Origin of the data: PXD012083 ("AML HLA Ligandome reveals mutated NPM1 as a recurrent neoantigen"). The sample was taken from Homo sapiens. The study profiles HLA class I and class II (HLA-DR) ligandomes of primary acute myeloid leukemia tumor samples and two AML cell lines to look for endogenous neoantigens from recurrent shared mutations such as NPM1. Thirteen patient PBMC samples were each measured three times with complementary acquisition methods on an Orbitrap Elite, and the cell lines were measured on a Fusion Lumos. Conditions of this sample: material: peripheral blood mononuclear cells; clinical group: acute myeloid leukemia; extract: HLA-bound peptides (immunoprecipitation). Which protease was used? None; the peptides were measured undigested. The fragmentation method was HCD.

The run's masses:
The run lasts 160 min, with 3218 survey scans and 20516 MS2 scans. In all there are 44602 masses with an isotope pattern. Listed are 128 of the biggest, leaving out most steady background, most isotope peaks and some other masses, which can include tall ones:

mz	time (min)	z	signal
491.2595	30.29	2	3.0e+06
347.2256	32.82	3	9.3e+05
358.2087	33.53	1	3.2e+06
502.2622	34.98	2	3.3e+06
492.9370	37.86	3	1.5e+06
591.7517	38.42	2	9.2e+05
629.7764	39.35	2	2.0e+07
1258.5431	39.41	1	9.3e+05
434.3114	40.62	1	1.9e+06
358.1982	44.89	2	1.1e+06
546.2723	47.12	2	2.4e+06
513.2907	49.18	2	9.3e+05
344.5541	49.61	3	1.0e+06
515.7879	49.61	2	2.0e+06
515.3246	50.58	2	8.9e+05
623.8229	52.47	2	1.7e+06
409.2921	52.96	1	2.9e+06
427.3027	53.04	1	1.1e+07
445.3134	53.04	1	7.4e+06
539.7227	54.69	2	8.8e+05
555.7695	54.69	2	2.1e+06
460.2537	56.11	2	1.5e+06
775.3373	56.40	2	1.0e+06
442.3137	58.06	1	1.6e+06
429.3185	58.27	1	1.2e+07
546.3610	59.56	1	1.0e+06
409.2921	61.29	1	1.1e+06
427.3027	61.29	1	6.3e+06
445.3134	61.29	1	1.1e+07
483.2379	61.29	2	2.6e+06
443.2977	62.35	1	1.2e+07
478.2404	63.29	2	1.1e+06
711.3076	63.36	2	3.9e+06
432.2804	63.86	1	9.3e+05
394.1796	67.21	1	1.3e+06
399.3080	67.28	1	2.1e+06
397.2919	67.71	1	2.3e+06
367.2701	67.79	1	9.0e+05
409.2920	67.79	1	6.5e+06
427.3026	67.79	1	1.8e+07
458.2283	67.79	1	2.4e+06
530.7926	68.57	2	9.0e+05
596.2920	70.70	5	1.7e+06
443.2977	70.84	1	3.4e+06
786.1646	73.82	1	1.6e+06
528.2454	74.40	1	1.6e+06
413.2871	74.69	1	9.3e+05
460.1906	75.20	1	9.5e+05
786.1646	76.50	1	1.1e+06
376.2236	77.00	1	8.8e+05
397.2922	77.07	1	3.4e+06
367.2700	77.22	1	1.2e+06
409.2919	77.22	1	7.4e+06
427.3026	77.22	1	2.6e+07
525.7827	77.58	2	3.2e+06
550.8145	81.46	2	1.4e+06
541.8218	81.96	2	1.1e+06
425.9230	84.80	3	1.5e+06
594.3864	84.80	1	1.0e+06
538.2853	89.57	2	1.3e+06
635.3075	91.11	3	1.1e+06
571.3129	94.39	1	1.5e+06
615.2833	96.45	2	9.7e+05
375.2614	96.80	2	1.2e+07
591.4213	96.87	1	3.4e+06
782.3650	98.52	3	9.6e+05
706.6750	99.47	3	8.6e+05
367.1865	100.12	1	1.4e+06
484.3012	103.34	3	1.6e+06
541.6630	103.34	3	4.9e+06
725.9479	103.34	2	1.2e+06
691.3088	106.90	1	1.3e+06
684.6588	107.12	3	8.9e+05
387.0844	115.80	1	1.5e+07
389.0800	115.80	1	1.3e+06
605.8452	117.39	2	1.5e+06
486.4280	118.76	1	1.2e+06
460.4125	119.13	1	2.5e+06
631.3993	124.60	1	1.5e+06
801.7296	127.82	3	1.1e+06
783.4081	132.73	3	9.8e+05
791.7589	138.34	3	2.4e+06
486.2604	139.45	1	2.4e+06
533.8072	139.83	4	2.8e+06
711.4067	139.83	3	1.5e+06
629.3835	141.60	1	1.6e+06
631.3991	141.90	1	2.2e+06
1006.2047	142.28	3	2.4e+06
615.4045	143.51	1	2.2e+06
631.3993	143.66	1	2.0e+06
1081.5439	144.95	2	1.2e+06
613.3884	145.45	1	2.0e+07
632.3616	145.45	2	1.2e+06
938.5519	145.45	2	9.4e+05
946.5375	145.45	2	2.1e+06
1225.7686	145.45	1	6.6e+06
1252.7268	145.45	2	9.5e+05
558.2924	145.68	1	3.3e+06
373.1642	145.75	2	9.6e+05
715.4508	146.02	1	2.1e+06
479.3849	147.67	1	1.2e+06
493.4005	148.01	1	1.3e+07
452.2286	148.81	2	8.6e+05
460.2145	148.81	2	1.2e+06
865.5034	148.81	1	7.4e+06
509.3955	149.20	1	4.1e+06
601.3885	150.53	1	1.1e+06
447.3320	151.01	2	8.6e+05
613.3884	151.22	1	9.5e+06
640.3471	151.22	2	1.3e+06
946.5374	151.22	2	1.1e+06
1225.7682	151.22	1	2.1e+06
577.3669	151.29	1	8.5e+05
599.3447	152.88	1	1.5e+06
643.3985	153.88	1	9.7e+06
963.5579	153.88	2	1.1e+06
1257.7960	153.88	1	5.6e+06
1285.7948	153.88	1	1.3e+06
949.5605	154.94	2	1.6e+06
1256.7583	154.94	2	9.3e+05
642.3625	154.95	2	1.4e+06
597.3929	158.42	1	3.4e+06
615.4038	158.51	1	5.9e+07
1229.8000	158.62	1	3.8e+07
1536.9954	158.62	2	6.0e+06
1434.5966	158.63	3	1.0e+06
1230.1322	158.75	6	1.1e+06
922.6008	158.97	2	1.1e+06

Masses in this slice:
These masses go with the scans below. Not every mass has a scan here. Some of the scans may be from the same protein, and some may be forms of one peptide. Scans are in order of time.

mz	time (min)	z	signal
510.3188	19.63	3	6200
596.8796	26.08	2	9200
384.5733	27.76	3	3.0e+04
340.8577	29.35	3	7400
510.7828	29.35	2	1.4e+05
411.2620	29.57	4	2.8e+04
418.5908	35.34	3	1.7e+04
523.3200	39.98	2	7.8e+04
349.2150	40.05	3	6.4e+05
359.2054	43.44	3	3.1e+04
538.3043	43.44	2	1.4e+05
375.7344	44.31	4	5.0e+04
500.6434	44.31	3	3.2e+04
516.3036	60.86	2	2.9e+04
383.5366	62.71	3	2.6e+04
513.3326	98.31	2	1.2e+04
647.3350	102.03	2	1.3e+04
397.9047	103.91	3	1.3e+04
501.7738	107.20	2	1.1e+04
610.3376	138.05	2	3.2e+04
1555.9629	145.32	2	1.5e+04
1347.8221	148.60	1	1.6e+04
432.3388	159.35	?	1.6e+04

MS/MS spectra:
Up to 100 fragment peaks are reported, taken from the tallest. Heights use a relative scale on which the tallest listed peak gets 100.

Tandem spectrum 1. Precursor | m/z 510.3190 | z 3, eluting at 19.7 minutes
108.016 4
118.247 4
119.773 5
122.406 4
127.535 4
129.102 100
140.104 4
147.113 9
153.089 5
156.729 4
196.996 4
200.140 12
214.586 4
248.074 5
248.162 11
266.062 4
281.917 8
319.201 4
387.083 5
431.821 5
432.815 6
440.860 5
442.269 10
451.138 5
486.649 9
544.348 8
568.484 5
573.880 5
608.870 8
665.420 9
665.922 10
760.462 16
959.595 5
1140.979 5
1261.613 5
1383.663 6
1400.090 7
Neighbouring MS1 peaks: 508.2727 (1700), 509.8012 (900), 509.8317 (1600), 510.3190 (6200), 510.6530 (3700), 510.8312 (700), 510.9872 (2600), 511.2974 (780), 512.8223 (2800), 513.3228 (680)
Assignment: AKLEKAKAKELATK [99%]
Fragment annotation: {"129.102": "y1-H2O", "147.113": "y1", "200.140": "b2", "248.162": "y2", "319.201": "y3", "442.269": "b4", "544.348": "y10^2+", "608.870": "y11^2+", "665.420": "y12^2+", "665.922": "y12^2+ 13C", "760.462": "y7", "959.595": "y9"}

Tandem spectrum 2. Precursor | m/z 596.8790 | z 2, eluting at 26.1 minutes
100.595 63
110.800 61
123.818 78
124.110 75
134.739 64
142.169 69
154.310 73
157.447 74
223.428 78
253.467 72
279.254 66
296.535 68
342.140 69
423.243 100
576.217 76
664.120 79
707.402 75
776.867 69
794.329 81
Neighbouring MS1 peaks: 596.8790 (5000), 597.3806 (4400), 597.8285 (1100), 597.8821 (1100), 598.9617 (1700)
Assignment: unknown

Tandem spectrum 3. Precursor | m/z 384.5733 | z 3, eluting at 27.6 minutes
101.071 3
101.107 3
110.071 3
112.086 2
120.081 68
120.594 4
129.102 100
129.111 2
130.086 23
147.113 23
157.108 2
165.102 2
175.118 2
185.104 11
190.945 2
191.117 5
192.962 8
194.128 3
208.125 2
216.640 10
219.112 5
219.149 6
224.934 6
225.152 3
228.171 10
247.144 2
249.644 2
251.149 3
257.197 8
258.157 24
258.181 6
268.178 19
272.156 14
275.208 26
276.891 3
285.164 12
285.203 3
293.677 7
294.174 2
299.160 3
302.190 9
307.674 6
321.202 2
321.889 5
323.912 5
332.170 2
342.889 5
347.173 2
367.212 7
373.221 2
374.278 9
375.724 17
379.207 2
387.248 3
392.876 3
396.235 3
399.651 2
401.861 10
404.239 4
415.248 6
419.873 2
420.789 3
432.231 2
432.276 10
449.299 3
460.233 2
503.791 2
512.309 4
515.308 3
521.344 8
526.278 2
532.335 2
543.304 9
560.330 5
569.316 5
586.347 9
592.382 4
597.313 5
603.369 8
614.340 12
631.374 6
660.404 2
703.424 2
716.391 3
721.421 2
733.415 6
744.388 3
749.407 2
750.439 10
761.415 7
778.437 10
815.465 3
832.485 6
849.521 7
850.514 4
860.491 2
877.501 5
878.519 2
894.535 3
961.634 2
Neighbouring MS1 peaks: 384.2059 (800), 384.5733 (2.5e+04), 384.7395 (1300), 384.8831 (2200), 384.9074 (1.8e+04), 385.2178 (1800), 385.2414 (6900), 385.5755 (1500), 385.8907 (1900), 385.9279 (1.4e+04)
Assignment: KRFQAFVKK [99%]
Fragment annotation: {"101.071": "immonium Q", "101.107": "a1", "112.086": "immonium R-NH3", "120.081": "immonium F", "129.102": "y1-H2O", "130.086": "y1-NH3", "147.113": "y1", "191.117": "internal-AF-CO", "208.125": "b3-NH3^2+", "216.640": "b3^2+", "219.112": "internal-AF", "219.149": "internal-FV-CO", "228.171": "internal-VK", "247.144": "internal-FV", "257.197": "y2-H2O", "258.181": "y2-NH3", "268.178": "b2-NH3", "272.156": "b4-NH3^2+", "275.208": "y2", "285.203": "b2", "307.674": "b5-NH3^2+", "347.173": "internal-FQA", "374.278": "y3", "415.248": "b3-NH3", "432.276": "b3", "503.791": "y8-NH3^2+", "512.309": "y8^2+", "521.344": "y4", "532.335": "a4", "543.304": "b4-NH3", "560.330": "b4", "592.382": "y5", "603.369": "a5", "614.340": "b5-NH3", "631.374": "b5", "703.424": "y6-NH3", "750.439": "a6", "761.415": "b6-NH3", "778.437": "b6", "877.501": "b7"}

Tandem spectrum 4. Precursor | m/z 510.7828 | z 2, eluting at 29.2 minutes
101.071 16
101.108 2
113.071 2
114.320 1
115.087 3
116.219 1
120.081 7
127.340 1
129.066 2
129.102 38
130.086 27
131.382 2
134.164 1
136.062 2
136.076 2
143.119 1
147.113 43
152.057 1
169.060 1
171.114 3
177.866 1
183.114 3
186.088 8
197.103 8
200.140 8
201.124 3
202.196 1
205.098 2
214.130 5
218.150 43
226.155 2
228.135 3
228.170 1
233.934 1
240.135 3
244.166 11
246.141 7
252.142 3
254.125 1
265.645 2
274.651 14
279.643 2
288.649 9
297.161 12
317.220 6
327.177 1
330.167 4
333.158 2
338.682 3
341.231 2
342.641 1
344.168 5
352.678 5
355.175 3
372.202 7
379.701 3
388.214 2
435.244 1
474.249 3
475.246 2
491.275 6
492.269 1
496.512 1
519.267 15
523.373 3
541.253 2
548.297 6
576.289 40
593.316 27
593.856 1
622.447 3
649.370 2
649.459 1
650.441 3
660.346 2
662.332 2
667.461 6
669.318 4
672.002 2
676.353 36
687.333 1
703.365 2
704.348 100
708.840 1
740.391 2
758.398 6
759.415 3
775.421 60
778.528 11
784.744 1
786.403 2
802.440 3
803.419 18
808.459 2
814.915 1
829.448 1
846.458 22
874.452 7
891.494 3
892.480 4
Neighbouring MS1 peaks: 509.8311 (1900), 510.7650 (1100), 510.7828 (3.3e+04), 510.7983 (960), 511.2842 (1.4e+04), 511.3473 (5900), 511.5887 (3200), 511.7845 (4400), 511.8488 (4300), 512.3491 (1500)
Assignment: GRGTFGQVAK [99%]
Fragment annotation: {"101.071": "immonium Q", "101.108": "immonium K", "120.081": "immonium F", "129.102": "y1-H2O", "130.086": "y1-NH3", "143.119": "internal-VA-CO", "147.113": "y1", "171.114": "internal-VA", "186.088": "internal-GQ", "197.103": "b2-NH3", "200.140": "y2-H2O", "201.124": "y2-NH3", "205.098": "internal-FG", "214.130": "b2", "218.150": "y2", "228.135": "internal-QV", "254.125": "b3-NH3", "279.643": "b6-H2O^2+", "288.649": "b6^2+", "317.220": "y3", "333.158": "internal-FGQ", "344.168": "b7-NH3^2+", "352.678": "b7^2+", "355.175": "b4-NH3", "372.202": "b4", "491.275": "a5", "519.267": "b5", "548.297": "a6", "576.289": "b6", "649.370": "y6", "676.353": "a7", "704.348": "b7", "775.421": "a8", "803.419": "b8", "846.458": "a9", "874.452": "b9"}

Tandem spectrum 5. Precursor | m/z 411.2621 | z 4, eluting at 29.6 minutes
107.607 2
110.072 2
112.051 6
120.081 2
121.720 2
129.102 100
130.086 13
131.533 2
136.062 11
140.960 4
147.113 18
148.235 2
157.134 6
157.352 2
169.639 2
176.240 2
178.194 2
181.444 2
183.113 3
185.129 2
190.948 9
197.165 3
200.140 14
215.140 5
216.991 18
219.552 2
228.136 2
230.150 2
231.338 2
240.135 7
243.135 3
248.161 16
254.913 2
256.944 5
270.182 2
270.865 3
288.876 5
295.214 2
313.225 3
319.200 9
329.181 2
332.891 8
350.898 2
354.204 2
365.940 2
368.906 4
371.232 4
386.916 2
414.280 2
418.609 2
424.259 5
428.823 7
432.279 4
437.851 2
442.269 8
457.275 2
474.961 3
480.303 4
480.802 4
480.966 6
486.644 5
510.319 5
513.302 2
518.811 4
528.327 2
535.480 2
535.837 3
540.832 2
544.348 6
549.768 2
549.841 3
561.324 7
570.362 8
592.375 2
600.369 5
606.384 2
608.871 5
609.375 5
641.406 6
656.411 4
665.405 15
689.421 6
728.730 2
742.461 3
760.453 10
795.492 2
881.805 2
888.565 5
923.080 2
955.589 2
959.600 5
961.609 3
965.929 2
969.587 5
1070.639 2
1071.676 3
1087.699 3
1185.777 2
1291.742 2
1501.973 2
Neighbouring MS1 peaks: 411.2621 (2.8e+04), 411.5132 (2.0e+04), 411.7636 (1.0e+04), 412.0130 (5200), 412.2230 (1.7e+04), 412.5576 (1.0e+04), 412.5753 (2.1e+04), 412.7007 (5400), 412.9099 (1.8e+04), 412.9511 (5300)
Compared with scan 1, the neutral mass is about 113.08 Da heavier. Shared peaks include scan 1's y1, y2, y3, y7, y9, y10^2+, y11^2+ and y12^2+. Shifted by that mass: that scan's b2 to 313.225 (b3 here).
Assignment: IAKLEKAKAKELATK [99%]
Fragment annotation: {"129.102": "y1-H2O", "130.086": "y1-NH3", "147.113": "y1", "157.134": "a2", "185.129": "b2", "230.150": "y2-H2O", "248.161": "y2", "295.214": "b3-H2O", "313.225": "b3", "319.200": "y3", "371.232": "internal-KLE", "414.280": "y4-H2O", "432.279": "y4", "442.269": "internal-AKLE", "480.303": "y9^2+", "480.802": "y9^2+ 13C", "486.644": "y13^3+", "510.319": "y14^3+", "535.837": "y10-NH3^2+", "544.348": "y10^2+", "561.324": "y5", "608.871": "y11^2+", "609.375": "y11^2+ 13C", "656.411": "y12-H2O^2+", "665.405": "y12^2+", "689.421": "y6", "742.461": "y7-H2O", "760.453": "y7", "888.565": "y8", "959.600": "y9", "1070.639": "y10-NH3", "1087.699": "y10"}

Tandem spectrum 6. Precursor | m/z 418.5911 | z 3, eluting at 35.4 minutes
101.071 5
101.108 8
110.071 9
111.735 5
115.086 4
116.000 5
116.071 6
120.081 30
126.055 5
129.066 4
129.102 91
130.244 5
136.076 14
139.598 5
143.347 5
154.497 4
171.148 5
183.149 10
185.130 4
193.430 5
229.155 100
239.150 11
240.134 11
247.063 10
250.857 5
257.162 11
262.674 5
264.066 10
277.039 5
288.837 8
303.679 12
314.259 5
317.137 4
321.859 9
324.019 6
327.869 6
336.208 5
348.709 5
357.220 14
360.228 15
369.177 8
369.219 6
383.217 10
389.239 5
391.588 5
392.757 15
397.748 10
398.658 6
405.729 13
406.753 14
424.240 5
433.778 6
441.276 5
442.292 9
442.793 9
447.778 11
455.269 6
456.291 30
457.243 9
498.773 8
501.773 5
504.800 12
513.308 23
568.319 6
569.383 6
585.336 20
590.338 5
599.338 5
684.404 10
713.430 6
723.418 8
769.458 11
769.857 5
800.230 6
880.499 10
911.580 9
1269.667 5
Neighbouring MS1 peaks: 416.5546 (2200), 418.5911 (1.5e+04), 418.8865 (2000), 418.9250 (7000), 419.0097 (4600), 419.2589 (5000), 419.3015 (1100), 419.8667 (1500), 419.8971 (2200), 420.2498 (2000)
Assignment: KQEAKKVVNPL [99%]
Fragment annotation: {"101.071": "immonium Q", "101.108": "a1", "120.081": "b2-H2O^2+", "229.155": "y2", "239.150": "b2-H2O", "240.134": "b2-NH3", "257.162": "b2", "348.709": "b6-NH3^2+", "357.220": "b6^2+", "369.177": "b3-NH3", "397.748": "b7-H2O^2+", "406.753": "b7^2+", "447.778": "b8-NH3^2+", "456.291": "b8^2+", "457.243": "b4", "504.800": "b9-NH3^2+", "513.308": "b9^2+", "585.336": "b5", "713.430": "b6"}

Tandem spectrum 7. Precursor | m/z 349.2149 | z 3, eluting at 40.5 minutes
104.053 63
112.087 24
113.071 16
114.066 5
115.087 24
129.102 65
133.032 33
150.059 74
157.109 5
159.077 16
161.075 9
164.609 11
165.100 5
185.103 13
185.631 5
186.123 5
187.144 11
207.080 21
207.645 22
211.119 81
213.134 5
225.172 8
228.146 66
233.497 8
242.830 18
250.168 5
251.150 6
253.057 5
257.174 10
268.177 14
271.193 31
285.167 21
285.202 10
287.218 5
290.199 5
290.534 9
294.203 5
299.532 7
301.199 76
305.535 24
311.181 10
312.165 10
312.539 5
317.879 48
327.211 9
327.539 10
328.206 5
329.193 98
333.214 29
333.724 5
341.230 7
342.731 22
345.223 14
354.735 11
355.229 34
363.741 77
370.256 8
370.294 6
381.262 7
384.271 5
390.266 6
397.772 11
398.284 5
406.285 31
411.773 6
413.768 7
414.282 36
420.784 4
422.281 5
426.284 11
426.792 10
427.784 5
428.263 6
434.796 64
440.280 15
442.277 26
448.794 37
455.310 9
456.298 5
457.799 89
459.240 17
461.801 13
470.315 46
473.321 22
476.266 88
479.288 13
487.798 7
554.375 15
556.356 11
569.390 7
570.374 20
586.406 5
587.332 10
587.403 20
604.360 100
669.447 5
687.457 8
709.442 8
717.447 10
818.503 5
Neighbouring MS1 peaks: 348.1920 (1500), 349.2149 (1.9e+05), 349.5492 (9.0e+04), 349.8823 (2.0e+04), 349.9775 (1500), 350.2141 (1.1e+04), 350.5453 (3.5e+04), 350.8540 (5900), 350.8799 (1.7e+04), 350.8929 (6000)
Assignment: ARTLKRLGM [99%]
Fragment annotation: {"104.053": "immonium M", "112.087": "immonium R-NH3", "150.059": "y1", "165.100": "b3^2+", "207.080": "y2", "211.119": "b2-NH3", "228.146": "b2", "285.202": "internal-KR", "301.199": "a3", "311.181": "b3-H2O", "312.165": "b3-NH3", "329.193": "b3", "354.735": "b6-H2O^2+", "355.229": "b6-NH3^2+", "363.741": "b6^2+", "411.773": "b7-NH3^2+", "414.282": "a4", "440.280": "b8-NH3^2+", "442.277": "b4", "448.794": "b8^2+", "455.310": "internal-KRLG", "459.240": "y4-NH3", "476.266": "y4", "479.288": "y8-NH3^2+", "487.798": "y8^2+", "570.374": "b5", "587.332": "y5-NH3", "604.360": "y5", "709.442": "b6-NH3", "717.447": "y6"}

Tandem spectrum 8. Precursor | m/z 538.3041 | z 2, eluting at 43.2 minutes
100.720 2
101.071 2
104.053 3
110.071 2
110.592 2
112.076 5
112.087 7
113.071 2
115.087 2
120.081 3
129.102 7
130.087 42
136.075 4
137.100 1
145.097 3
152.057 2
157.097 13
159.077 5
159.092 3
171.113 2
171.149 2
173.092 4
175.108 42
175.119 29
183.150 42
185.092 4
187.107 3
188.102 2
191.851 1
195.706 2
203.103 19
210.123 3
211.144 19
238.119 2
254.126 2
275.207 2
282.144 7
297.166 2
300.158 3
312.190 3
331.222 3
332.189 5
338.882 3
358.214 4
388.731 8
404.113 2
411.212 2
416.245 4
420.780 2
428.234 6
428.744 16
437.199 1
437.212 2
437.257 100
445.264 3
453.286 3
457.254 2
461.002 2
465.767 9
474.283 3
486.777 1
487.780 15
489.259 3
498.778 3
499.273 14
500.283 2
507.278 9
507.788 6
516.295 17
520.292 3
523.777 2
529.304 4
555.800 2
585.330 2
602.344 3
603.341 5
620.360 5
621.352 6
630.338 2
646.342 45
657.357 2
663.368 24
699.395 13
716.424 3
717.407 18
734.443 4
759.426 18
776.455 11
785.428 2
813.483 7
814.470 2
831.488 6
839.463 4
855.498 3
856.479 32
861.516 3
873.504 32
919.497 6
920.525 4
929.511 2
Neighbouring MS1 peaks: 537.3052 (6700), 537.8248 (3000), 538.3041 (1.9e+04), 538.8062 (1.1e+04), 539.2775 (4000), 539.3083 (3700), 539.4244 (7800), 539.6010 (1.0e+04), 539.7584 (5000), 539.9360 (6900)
Assignment: TTPIFANRR [99%]
Fragment annotation: {"112.087": "immonium R-NH3", "120.081": "immonium F", "175.108": "a2", "175.119": "y1", "183.150": "internal-PI-CO", "185.092": "b2-H2O", "203.103": "b2", "211.144": "internal-PI", "282.144": "b3-H2O", "300.158": "b3", "312.190": "internal-TPI", "331.222": "y2", "332.189": "y5^2+", "358.214": "internal-PIF", "388.731": "y6^2+", "428.234": "y3-NH3", "428.744": "y7-NH3^2+", "437.257": "y7^2+", "445.264": "y3", "487.780": "y8^2+", "489.259": "internal-FANR", "499.273": "y4-NH3", "529.304": "precursor-H2O^2+", "646.342": "y5-NH3", "663.368": "y5", "699.395": "internal-PIFANR", "759.426": "y6-NH3", "776.455": "y6", "856.479": "y7-NH3", "873.504": "y7"}

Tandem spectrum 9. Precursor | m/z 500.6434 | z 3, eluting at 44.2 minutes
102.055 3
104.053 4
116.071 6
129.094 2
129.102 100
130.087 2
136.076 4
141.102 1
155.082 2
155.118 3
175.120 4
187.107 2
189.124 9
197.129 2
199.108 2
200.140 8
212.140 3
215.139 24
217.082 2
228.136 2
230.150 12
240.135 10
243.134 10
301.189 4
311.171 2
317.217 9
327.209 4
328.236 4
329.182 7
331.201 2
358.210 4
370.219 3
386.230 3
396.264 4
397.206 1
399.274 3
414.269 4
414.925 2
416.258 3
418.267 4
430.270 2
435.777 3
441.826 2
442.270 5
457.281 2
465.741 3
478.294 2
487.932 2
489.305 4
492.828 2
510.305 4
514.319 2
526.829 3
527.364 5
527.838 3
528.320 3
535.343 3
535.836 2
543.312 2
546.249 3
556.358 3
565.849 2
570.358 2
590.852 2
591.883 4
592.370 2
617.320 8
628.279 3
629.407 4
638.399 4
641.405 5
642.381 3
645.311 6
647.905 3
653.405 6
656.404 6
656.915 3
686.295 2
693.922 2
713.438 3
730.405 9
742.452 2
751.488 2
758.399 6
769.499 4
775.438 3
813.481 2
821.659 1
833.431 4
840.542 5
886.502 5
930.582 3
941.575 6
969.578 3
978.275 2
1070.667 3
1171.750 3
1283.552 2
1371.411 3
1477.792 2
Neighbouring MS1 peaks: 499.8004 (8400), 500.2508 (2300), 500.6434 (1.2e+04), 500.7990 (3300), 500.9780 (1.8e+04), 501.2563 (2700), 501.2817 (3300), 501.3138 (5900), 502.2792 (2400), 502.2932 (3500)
Assignment: LEKAKAKELATKLG [99%]
Fragment annotation: {"102.055": "immonium E", "189.124": "y2", "215.139": "a2", "243.134": "b2", "317.217": "y3", "418.267": "y4", "430.270": "y8^2+", "442.270": "b4", "489.305": "y5", "570.358": "b5", "629.407": "y12^2+", "641.405": "b6", "656.404": "b12^2+", "693.922": "y13^2+", "751.488": "b7-H2O", "769.499": "b7"}

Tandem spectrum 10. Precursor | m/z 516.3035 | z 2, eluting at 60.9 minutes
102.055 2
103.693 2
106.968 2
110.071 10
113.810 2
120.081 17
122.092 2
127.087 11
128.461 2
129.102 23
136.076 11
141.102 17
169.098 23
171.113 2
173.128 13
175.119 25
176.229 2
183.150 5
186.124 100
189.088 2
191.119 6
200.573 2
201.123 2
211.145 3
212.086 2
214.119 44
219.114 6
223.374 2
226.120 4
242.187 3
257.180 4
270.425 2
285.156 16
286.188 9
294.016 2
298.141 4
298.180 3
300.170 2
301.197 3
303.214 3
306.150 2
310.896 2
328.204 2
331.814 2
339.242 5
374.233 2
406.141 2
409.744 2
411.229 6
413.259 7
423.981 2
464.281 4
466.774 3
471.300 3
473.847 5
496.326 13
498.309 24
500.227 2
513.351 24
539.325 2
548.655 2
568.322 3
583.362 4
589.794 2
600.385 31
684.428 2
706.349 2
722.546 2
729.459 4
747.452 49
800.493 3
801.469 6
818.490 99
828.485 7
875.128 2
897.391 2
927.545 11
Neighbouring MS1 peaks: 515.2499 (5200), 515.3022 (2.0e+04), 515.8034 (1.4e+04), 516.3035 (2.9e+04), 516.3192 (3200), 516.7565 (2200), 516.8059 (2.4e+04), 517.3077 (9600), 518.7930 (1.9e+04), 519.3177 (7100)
Assignment: NVAFSPLKR [99%]
Fragment annotation: {"120.081": "immonium F", "171.113": "internal-VA", "175.119": "y1", "183.150": "internal-PL-CO", "186.124": "a2", "191.119": "internal-AF-CO", "211.145": "internal-PL", "214.119": "b2", "219.114": "internal-AF", "242.187": "internal-LK", "257.180": "y4^2+", "285.156": "b3", "286.188": "y2-NH3", "303.214": "y2", "339.242": "internal-PLK", "374.233": "y6^2+", "409.744": "y7^2+", "496.326": "y4-NH3", "513.351": "y4", "583.362": "y5-NH3", "600.385": "y5", "747.452": "y6", "801.469": "y7-NH3", "818.490": "y7"}

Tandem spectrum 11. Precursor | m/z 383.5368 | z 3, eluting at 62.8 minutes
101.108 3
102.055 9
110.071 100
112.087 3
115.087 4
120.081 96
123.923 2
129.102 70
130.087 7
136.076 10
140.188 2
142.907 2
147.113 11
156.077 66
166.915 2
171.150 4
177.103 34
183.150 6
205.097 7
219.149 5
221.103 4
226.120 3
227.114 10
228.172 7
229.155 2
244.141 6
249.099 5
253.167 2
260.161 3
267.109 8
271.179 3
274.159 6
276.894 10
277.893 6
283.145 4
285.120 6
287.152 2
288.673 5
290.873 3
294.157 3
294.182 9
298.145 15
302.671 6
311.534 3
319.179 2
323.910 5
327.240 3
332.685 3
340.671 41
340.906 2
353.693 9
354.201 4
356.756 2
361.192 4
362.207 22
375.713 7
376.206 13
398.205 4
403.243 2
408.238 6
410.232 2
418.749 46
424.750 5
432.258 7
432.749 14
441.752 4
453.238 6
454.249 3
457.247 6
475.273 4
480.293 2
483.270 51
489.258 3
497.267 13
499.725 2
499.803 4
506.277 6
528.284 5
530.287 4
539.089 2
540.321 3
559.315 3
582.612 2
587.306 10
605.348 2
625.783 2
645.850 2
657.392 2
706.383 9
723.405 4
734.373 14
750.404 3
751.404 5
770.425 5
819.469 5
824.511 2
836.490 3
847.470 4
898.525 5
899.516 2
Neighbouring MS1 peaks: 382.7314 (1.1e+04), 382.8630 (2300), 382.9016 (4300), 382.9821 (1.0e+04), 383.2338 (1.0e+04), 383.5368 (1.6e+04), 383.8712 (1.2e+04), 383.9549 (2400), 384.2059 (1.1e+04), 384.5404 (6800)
Assignment: SRFRGFLEH [99%]
Fragment annotation: {"102.055": "immonium E", "110.071": "immonium H", "112.087": "immonium R-NH3", "120.081": "immonium F", "156.077": "y1", "177.103": "internal-GF-CO", "205.097": "internal-GF", "227.114": "b2-NH3", "244.141": "b2", "267.109": "y2-H2O", "274.159": "b4^2+", "285.120": "y2", "294.157": "b5-NH3^2+", "302.671": "b5^2+", "376.206": "b6^2+", "398.205": "y3", "432.749": "b7^2+", "453.238": "y7^2+", "497.267": "b8^2+", "530.287": "b4-NH3", "587.306": "b5-NH3", "723.405": "a6", "734.373": "b6-NH3", "751.404": "b6", "847.470": "b7-NH3"}

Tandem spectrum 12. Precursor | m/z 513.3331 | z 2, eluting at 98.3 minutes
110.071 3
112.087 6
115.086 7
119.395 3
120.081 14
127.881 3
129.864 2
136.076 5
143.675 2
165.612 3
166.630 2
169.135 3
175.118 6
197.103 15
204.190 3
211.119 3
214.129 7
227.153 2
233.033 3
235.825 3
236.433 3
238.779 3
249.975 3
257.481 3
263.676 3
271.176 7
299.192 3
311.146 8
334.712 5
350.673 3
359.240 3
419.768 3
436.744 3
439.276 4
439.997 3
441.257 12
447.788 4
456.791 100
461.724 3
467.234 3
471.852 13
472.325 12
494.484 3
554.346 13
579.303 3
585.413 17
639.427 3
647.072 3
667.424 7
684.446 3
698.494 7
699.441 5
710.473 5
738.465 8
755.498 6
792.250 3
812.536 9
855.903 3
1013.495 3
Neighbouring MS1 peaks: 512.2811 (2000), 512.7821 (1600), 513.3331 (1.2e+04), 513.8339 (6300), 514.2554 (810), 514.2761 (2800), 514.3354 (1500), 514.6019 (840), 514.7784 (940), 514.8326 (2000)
Assignment: GRNILLARL [99%]
Fragment annotation: {"112.087": "immonium R-NH3", "197.103": "b2-NH3", "214.129": "b2", "271.176": "y2-NH3", "311.146": "b3-NH3", "359.240": "y3", "439.276": "b8-NH3^2+", "441.257": "b4", "447.788": "b8^2+", "472.325": "y4", "554.346": "b5", "585.413": "y5", "639.427": "a6", "667.424": "b6", "698.494": "y6", "710.473": "a7", "738.465": "b7", "812.536": "y7"}

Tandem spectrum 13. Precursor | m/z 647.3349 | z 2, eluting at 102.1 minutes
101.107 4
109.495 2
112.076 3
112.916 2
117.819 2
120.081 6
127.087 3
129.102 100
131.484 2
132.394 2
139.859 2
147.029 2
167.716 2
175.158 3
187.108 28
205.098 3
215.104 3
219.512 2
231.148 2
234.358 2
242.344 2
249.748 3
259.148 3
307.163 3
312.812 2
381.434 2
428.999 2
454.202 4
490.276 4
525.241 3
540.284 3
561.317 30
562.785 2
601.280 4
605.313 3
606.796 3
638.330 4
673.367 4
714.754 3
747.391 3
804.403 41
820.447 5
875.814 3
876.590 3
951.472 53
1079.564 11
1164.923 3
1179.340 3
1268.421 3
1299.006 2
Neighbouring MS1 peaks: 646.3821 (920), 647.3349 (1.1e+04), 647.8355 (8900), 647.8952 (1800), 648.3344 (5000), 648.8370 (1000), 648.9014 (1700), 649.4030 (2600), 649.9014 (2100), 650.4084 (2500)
Assignment: DVKFGADARALM [99%]
Fragment annotation: {"101.107": "immonium K", "120.081": "immonium F", "187.108": "a2", "205.098": "internal-FG", "215.104": "b2", "490.276": "b4", "540.284": "y10^2+", "561.317": "y5", "638.330": "precursor-H2O^2+", "747.391": "y7", "804.403": "b8", "951.472": "y9", "1079.564": "y10"}

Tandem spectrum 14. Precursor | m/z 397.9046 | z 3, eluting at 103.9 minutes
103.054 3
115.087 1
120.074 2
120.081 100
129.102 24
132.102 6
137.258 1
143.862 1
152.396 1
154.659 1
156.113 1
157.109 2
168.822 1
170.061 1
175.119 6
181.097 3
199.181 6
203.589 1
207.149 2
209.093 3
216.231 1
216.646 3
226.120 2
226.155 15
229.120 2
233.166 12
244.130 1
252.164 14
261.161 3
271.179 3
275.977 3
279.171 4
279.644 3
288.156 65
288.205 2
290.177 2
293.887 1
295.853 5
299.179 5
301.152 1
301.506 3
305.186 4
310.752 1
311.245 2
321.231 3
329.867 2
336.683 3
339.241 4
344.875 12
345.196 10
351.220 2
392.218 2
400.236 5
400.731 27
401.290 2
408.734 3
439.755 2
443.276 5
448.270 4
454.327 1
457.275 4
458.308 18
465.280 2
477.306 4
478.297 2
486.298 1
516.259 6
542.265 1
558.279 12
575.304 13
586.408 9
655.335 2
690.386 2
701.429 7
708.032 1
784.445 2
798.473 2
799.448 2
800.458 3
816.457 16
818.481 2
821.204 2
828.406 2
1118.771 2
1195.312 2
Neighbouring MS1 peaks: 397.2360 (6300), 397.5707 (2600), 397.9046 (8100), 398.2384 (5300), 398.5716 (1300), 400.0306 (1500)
Assignment: RRFDPKLFL [99%]
Fragment annotation: {"120.081": "immonium F", "132.102": "y1", "157.109": "b2^2+", "226.155": "internal-PK", "252.164": "y4-NH3^2+", "261.161": "y2-H2O", "279.171": "y2", "279.644": "b4-NH3^2+", "288.156": "b4^2+", "336.683": "b5^2+", "339.241": "internal-PKL", "392.218": "b6-NH3^2+", "400.731": "b6^2+", "448.270": "b7-H2O^2+", "457.275": "b7^2+", "516.259": "internal-RFDP", "558.279": "b4-NH3", "575.304": "b4", "655.335": "b5-NH3", "800.458": "b6"}

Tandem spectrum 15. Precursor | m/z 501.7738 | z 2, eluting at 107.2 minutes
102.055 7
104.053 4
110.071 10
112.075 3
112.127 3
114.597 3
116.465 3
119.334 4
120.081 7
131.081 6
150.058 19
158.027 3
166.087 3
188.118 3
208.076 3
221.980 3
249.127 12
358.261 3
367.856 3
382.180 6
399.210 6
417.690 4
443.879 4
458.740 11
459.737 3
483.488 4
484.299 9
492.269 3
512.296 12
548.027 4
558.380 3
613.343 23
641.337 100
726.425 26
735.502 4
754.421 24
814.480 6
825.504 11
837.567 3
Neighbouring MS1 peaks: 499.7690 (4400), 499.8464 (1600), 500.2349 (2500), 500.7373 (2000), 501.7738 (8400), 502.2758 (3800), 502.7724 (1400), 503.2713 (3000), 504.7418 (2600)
Assignment: GRNALEIVM [99%]
Fragment annotation: {"102.055": "immonium E", "104.053": "immonium M", "150.058": "y1", "249.127": "y2", "382.180": "b4-NH3", "399.210": "b4", "484.299": "a5", "512.296": "b5", "613.343": "a6", "641.337": "b6", "726.425": "a7", "754.421": "b7"}

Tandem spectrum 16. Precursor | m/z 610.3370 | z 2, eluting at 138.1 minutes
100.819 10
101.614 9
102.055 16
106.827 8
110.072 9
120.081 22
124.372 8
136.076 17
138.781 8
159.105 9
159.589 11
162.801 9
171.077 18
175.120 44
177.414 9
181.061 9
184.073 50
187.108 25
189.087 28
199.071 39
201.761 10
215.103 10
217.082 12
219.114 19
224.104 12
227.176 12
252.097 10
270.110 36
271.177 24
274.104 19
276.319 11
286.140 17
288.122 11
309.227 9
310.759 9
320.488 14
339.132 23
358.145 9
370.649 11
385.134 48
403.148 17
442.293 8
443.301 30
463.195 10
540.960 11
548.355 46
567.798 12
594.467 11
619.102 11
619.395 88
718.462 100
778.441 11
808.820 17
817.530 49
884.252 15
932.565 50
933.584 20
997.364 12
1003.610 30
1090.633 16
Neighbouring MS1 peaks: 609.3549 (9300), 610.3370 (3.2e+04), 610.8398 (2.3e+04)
Assignment: ESADVVAFILR [99%]
Fragment annotation: {"102.055": "a1", "120.081": "immonium F", "175.120": "y1", "187.108": "internal-DV-CO", "189.087": "a2", "199.071": "b2-H2O", "215.103": "internal-DV", "217.082": "b2", "219.114": "internal-AF", "227.176": "internal-IL", "270.110": "b3-H2O", "271.177": "y2-NH3", "274.104": "internal-SAD", "286.140": "internal-ADV", "288.122": "b3", "385.134": "b4-H2O", "403.148": "b4", "548.355": "y4", "619.395": "y5", "718.462": "y6", "817.530": "y7", "932.565": "y8", "1003.610": "y9", "1090.633": "y10"}

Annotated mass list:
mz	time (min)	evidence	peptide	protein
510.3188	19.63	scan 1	AKLEKAKAKELATK	RPL7A
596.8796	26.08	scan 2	not assigned	-
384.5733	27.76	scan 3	KRFQAFVKK	AKAP13
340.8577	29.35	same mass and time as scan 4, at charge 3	GRGTFGQVAK	HIPK1
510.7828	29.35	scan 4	GRGTFGQVAK	HIPK1
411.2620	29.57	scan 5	IAKLEKAKAKELATK	RPL7A
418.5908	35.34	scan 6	KQEAKKVVNPL	RPL7A
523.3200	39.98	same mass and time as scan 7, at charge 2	ARTLKRLGM	LYZ
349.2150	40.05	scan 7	ARTLKRLGM	LYZ
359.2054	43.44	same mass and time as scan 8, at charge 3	TTPIFANRR	AKAP13
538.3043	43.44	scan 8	TTPIFANRR	AKAP13
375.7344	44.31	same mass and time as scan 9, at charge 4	LEKAKAKELATKLG	RPL7A
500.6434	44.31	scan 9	LEKAKAKELATKLG	RPL7A
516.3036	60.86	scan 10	NVAFSPLKR	DPYD
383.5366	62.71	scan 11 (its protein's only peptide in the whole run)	SRFRGFLEH	ATP10D (rests on one peptide)
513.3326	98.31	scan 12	GRNILLARL	TYK2
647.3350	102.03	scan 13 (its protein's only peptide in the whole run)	DVKFGADARALM	HSPD1 (rests on one peptide)
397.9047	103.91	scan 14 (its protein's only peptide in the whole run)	RRFDPKLFL	NEMP1 (rests on one peptide)
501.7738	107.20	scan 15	GRNALEIVM	SBNO1
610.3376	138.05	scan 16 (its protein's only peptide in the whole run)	ESADVVAFILR	PITPNM1 (rests on one peptide)
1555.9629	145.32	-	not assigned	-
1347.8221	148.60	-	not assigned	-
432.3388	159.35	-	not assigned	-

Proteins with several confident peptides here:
- Scans 1, 5, 6 and 9: 4 peptides of Large ribosomal subunit protein eL8 (RPL7A, P62424). These scans cover residues 21-31 and 250-266 of its 266 residues.
- Scans 3 and 8: 2 peptides of A-kinase anchor protein 13 (AKAP13, Q12802). These scans cover residues 1886-1894 and 2119-2127 of its 2813 residues.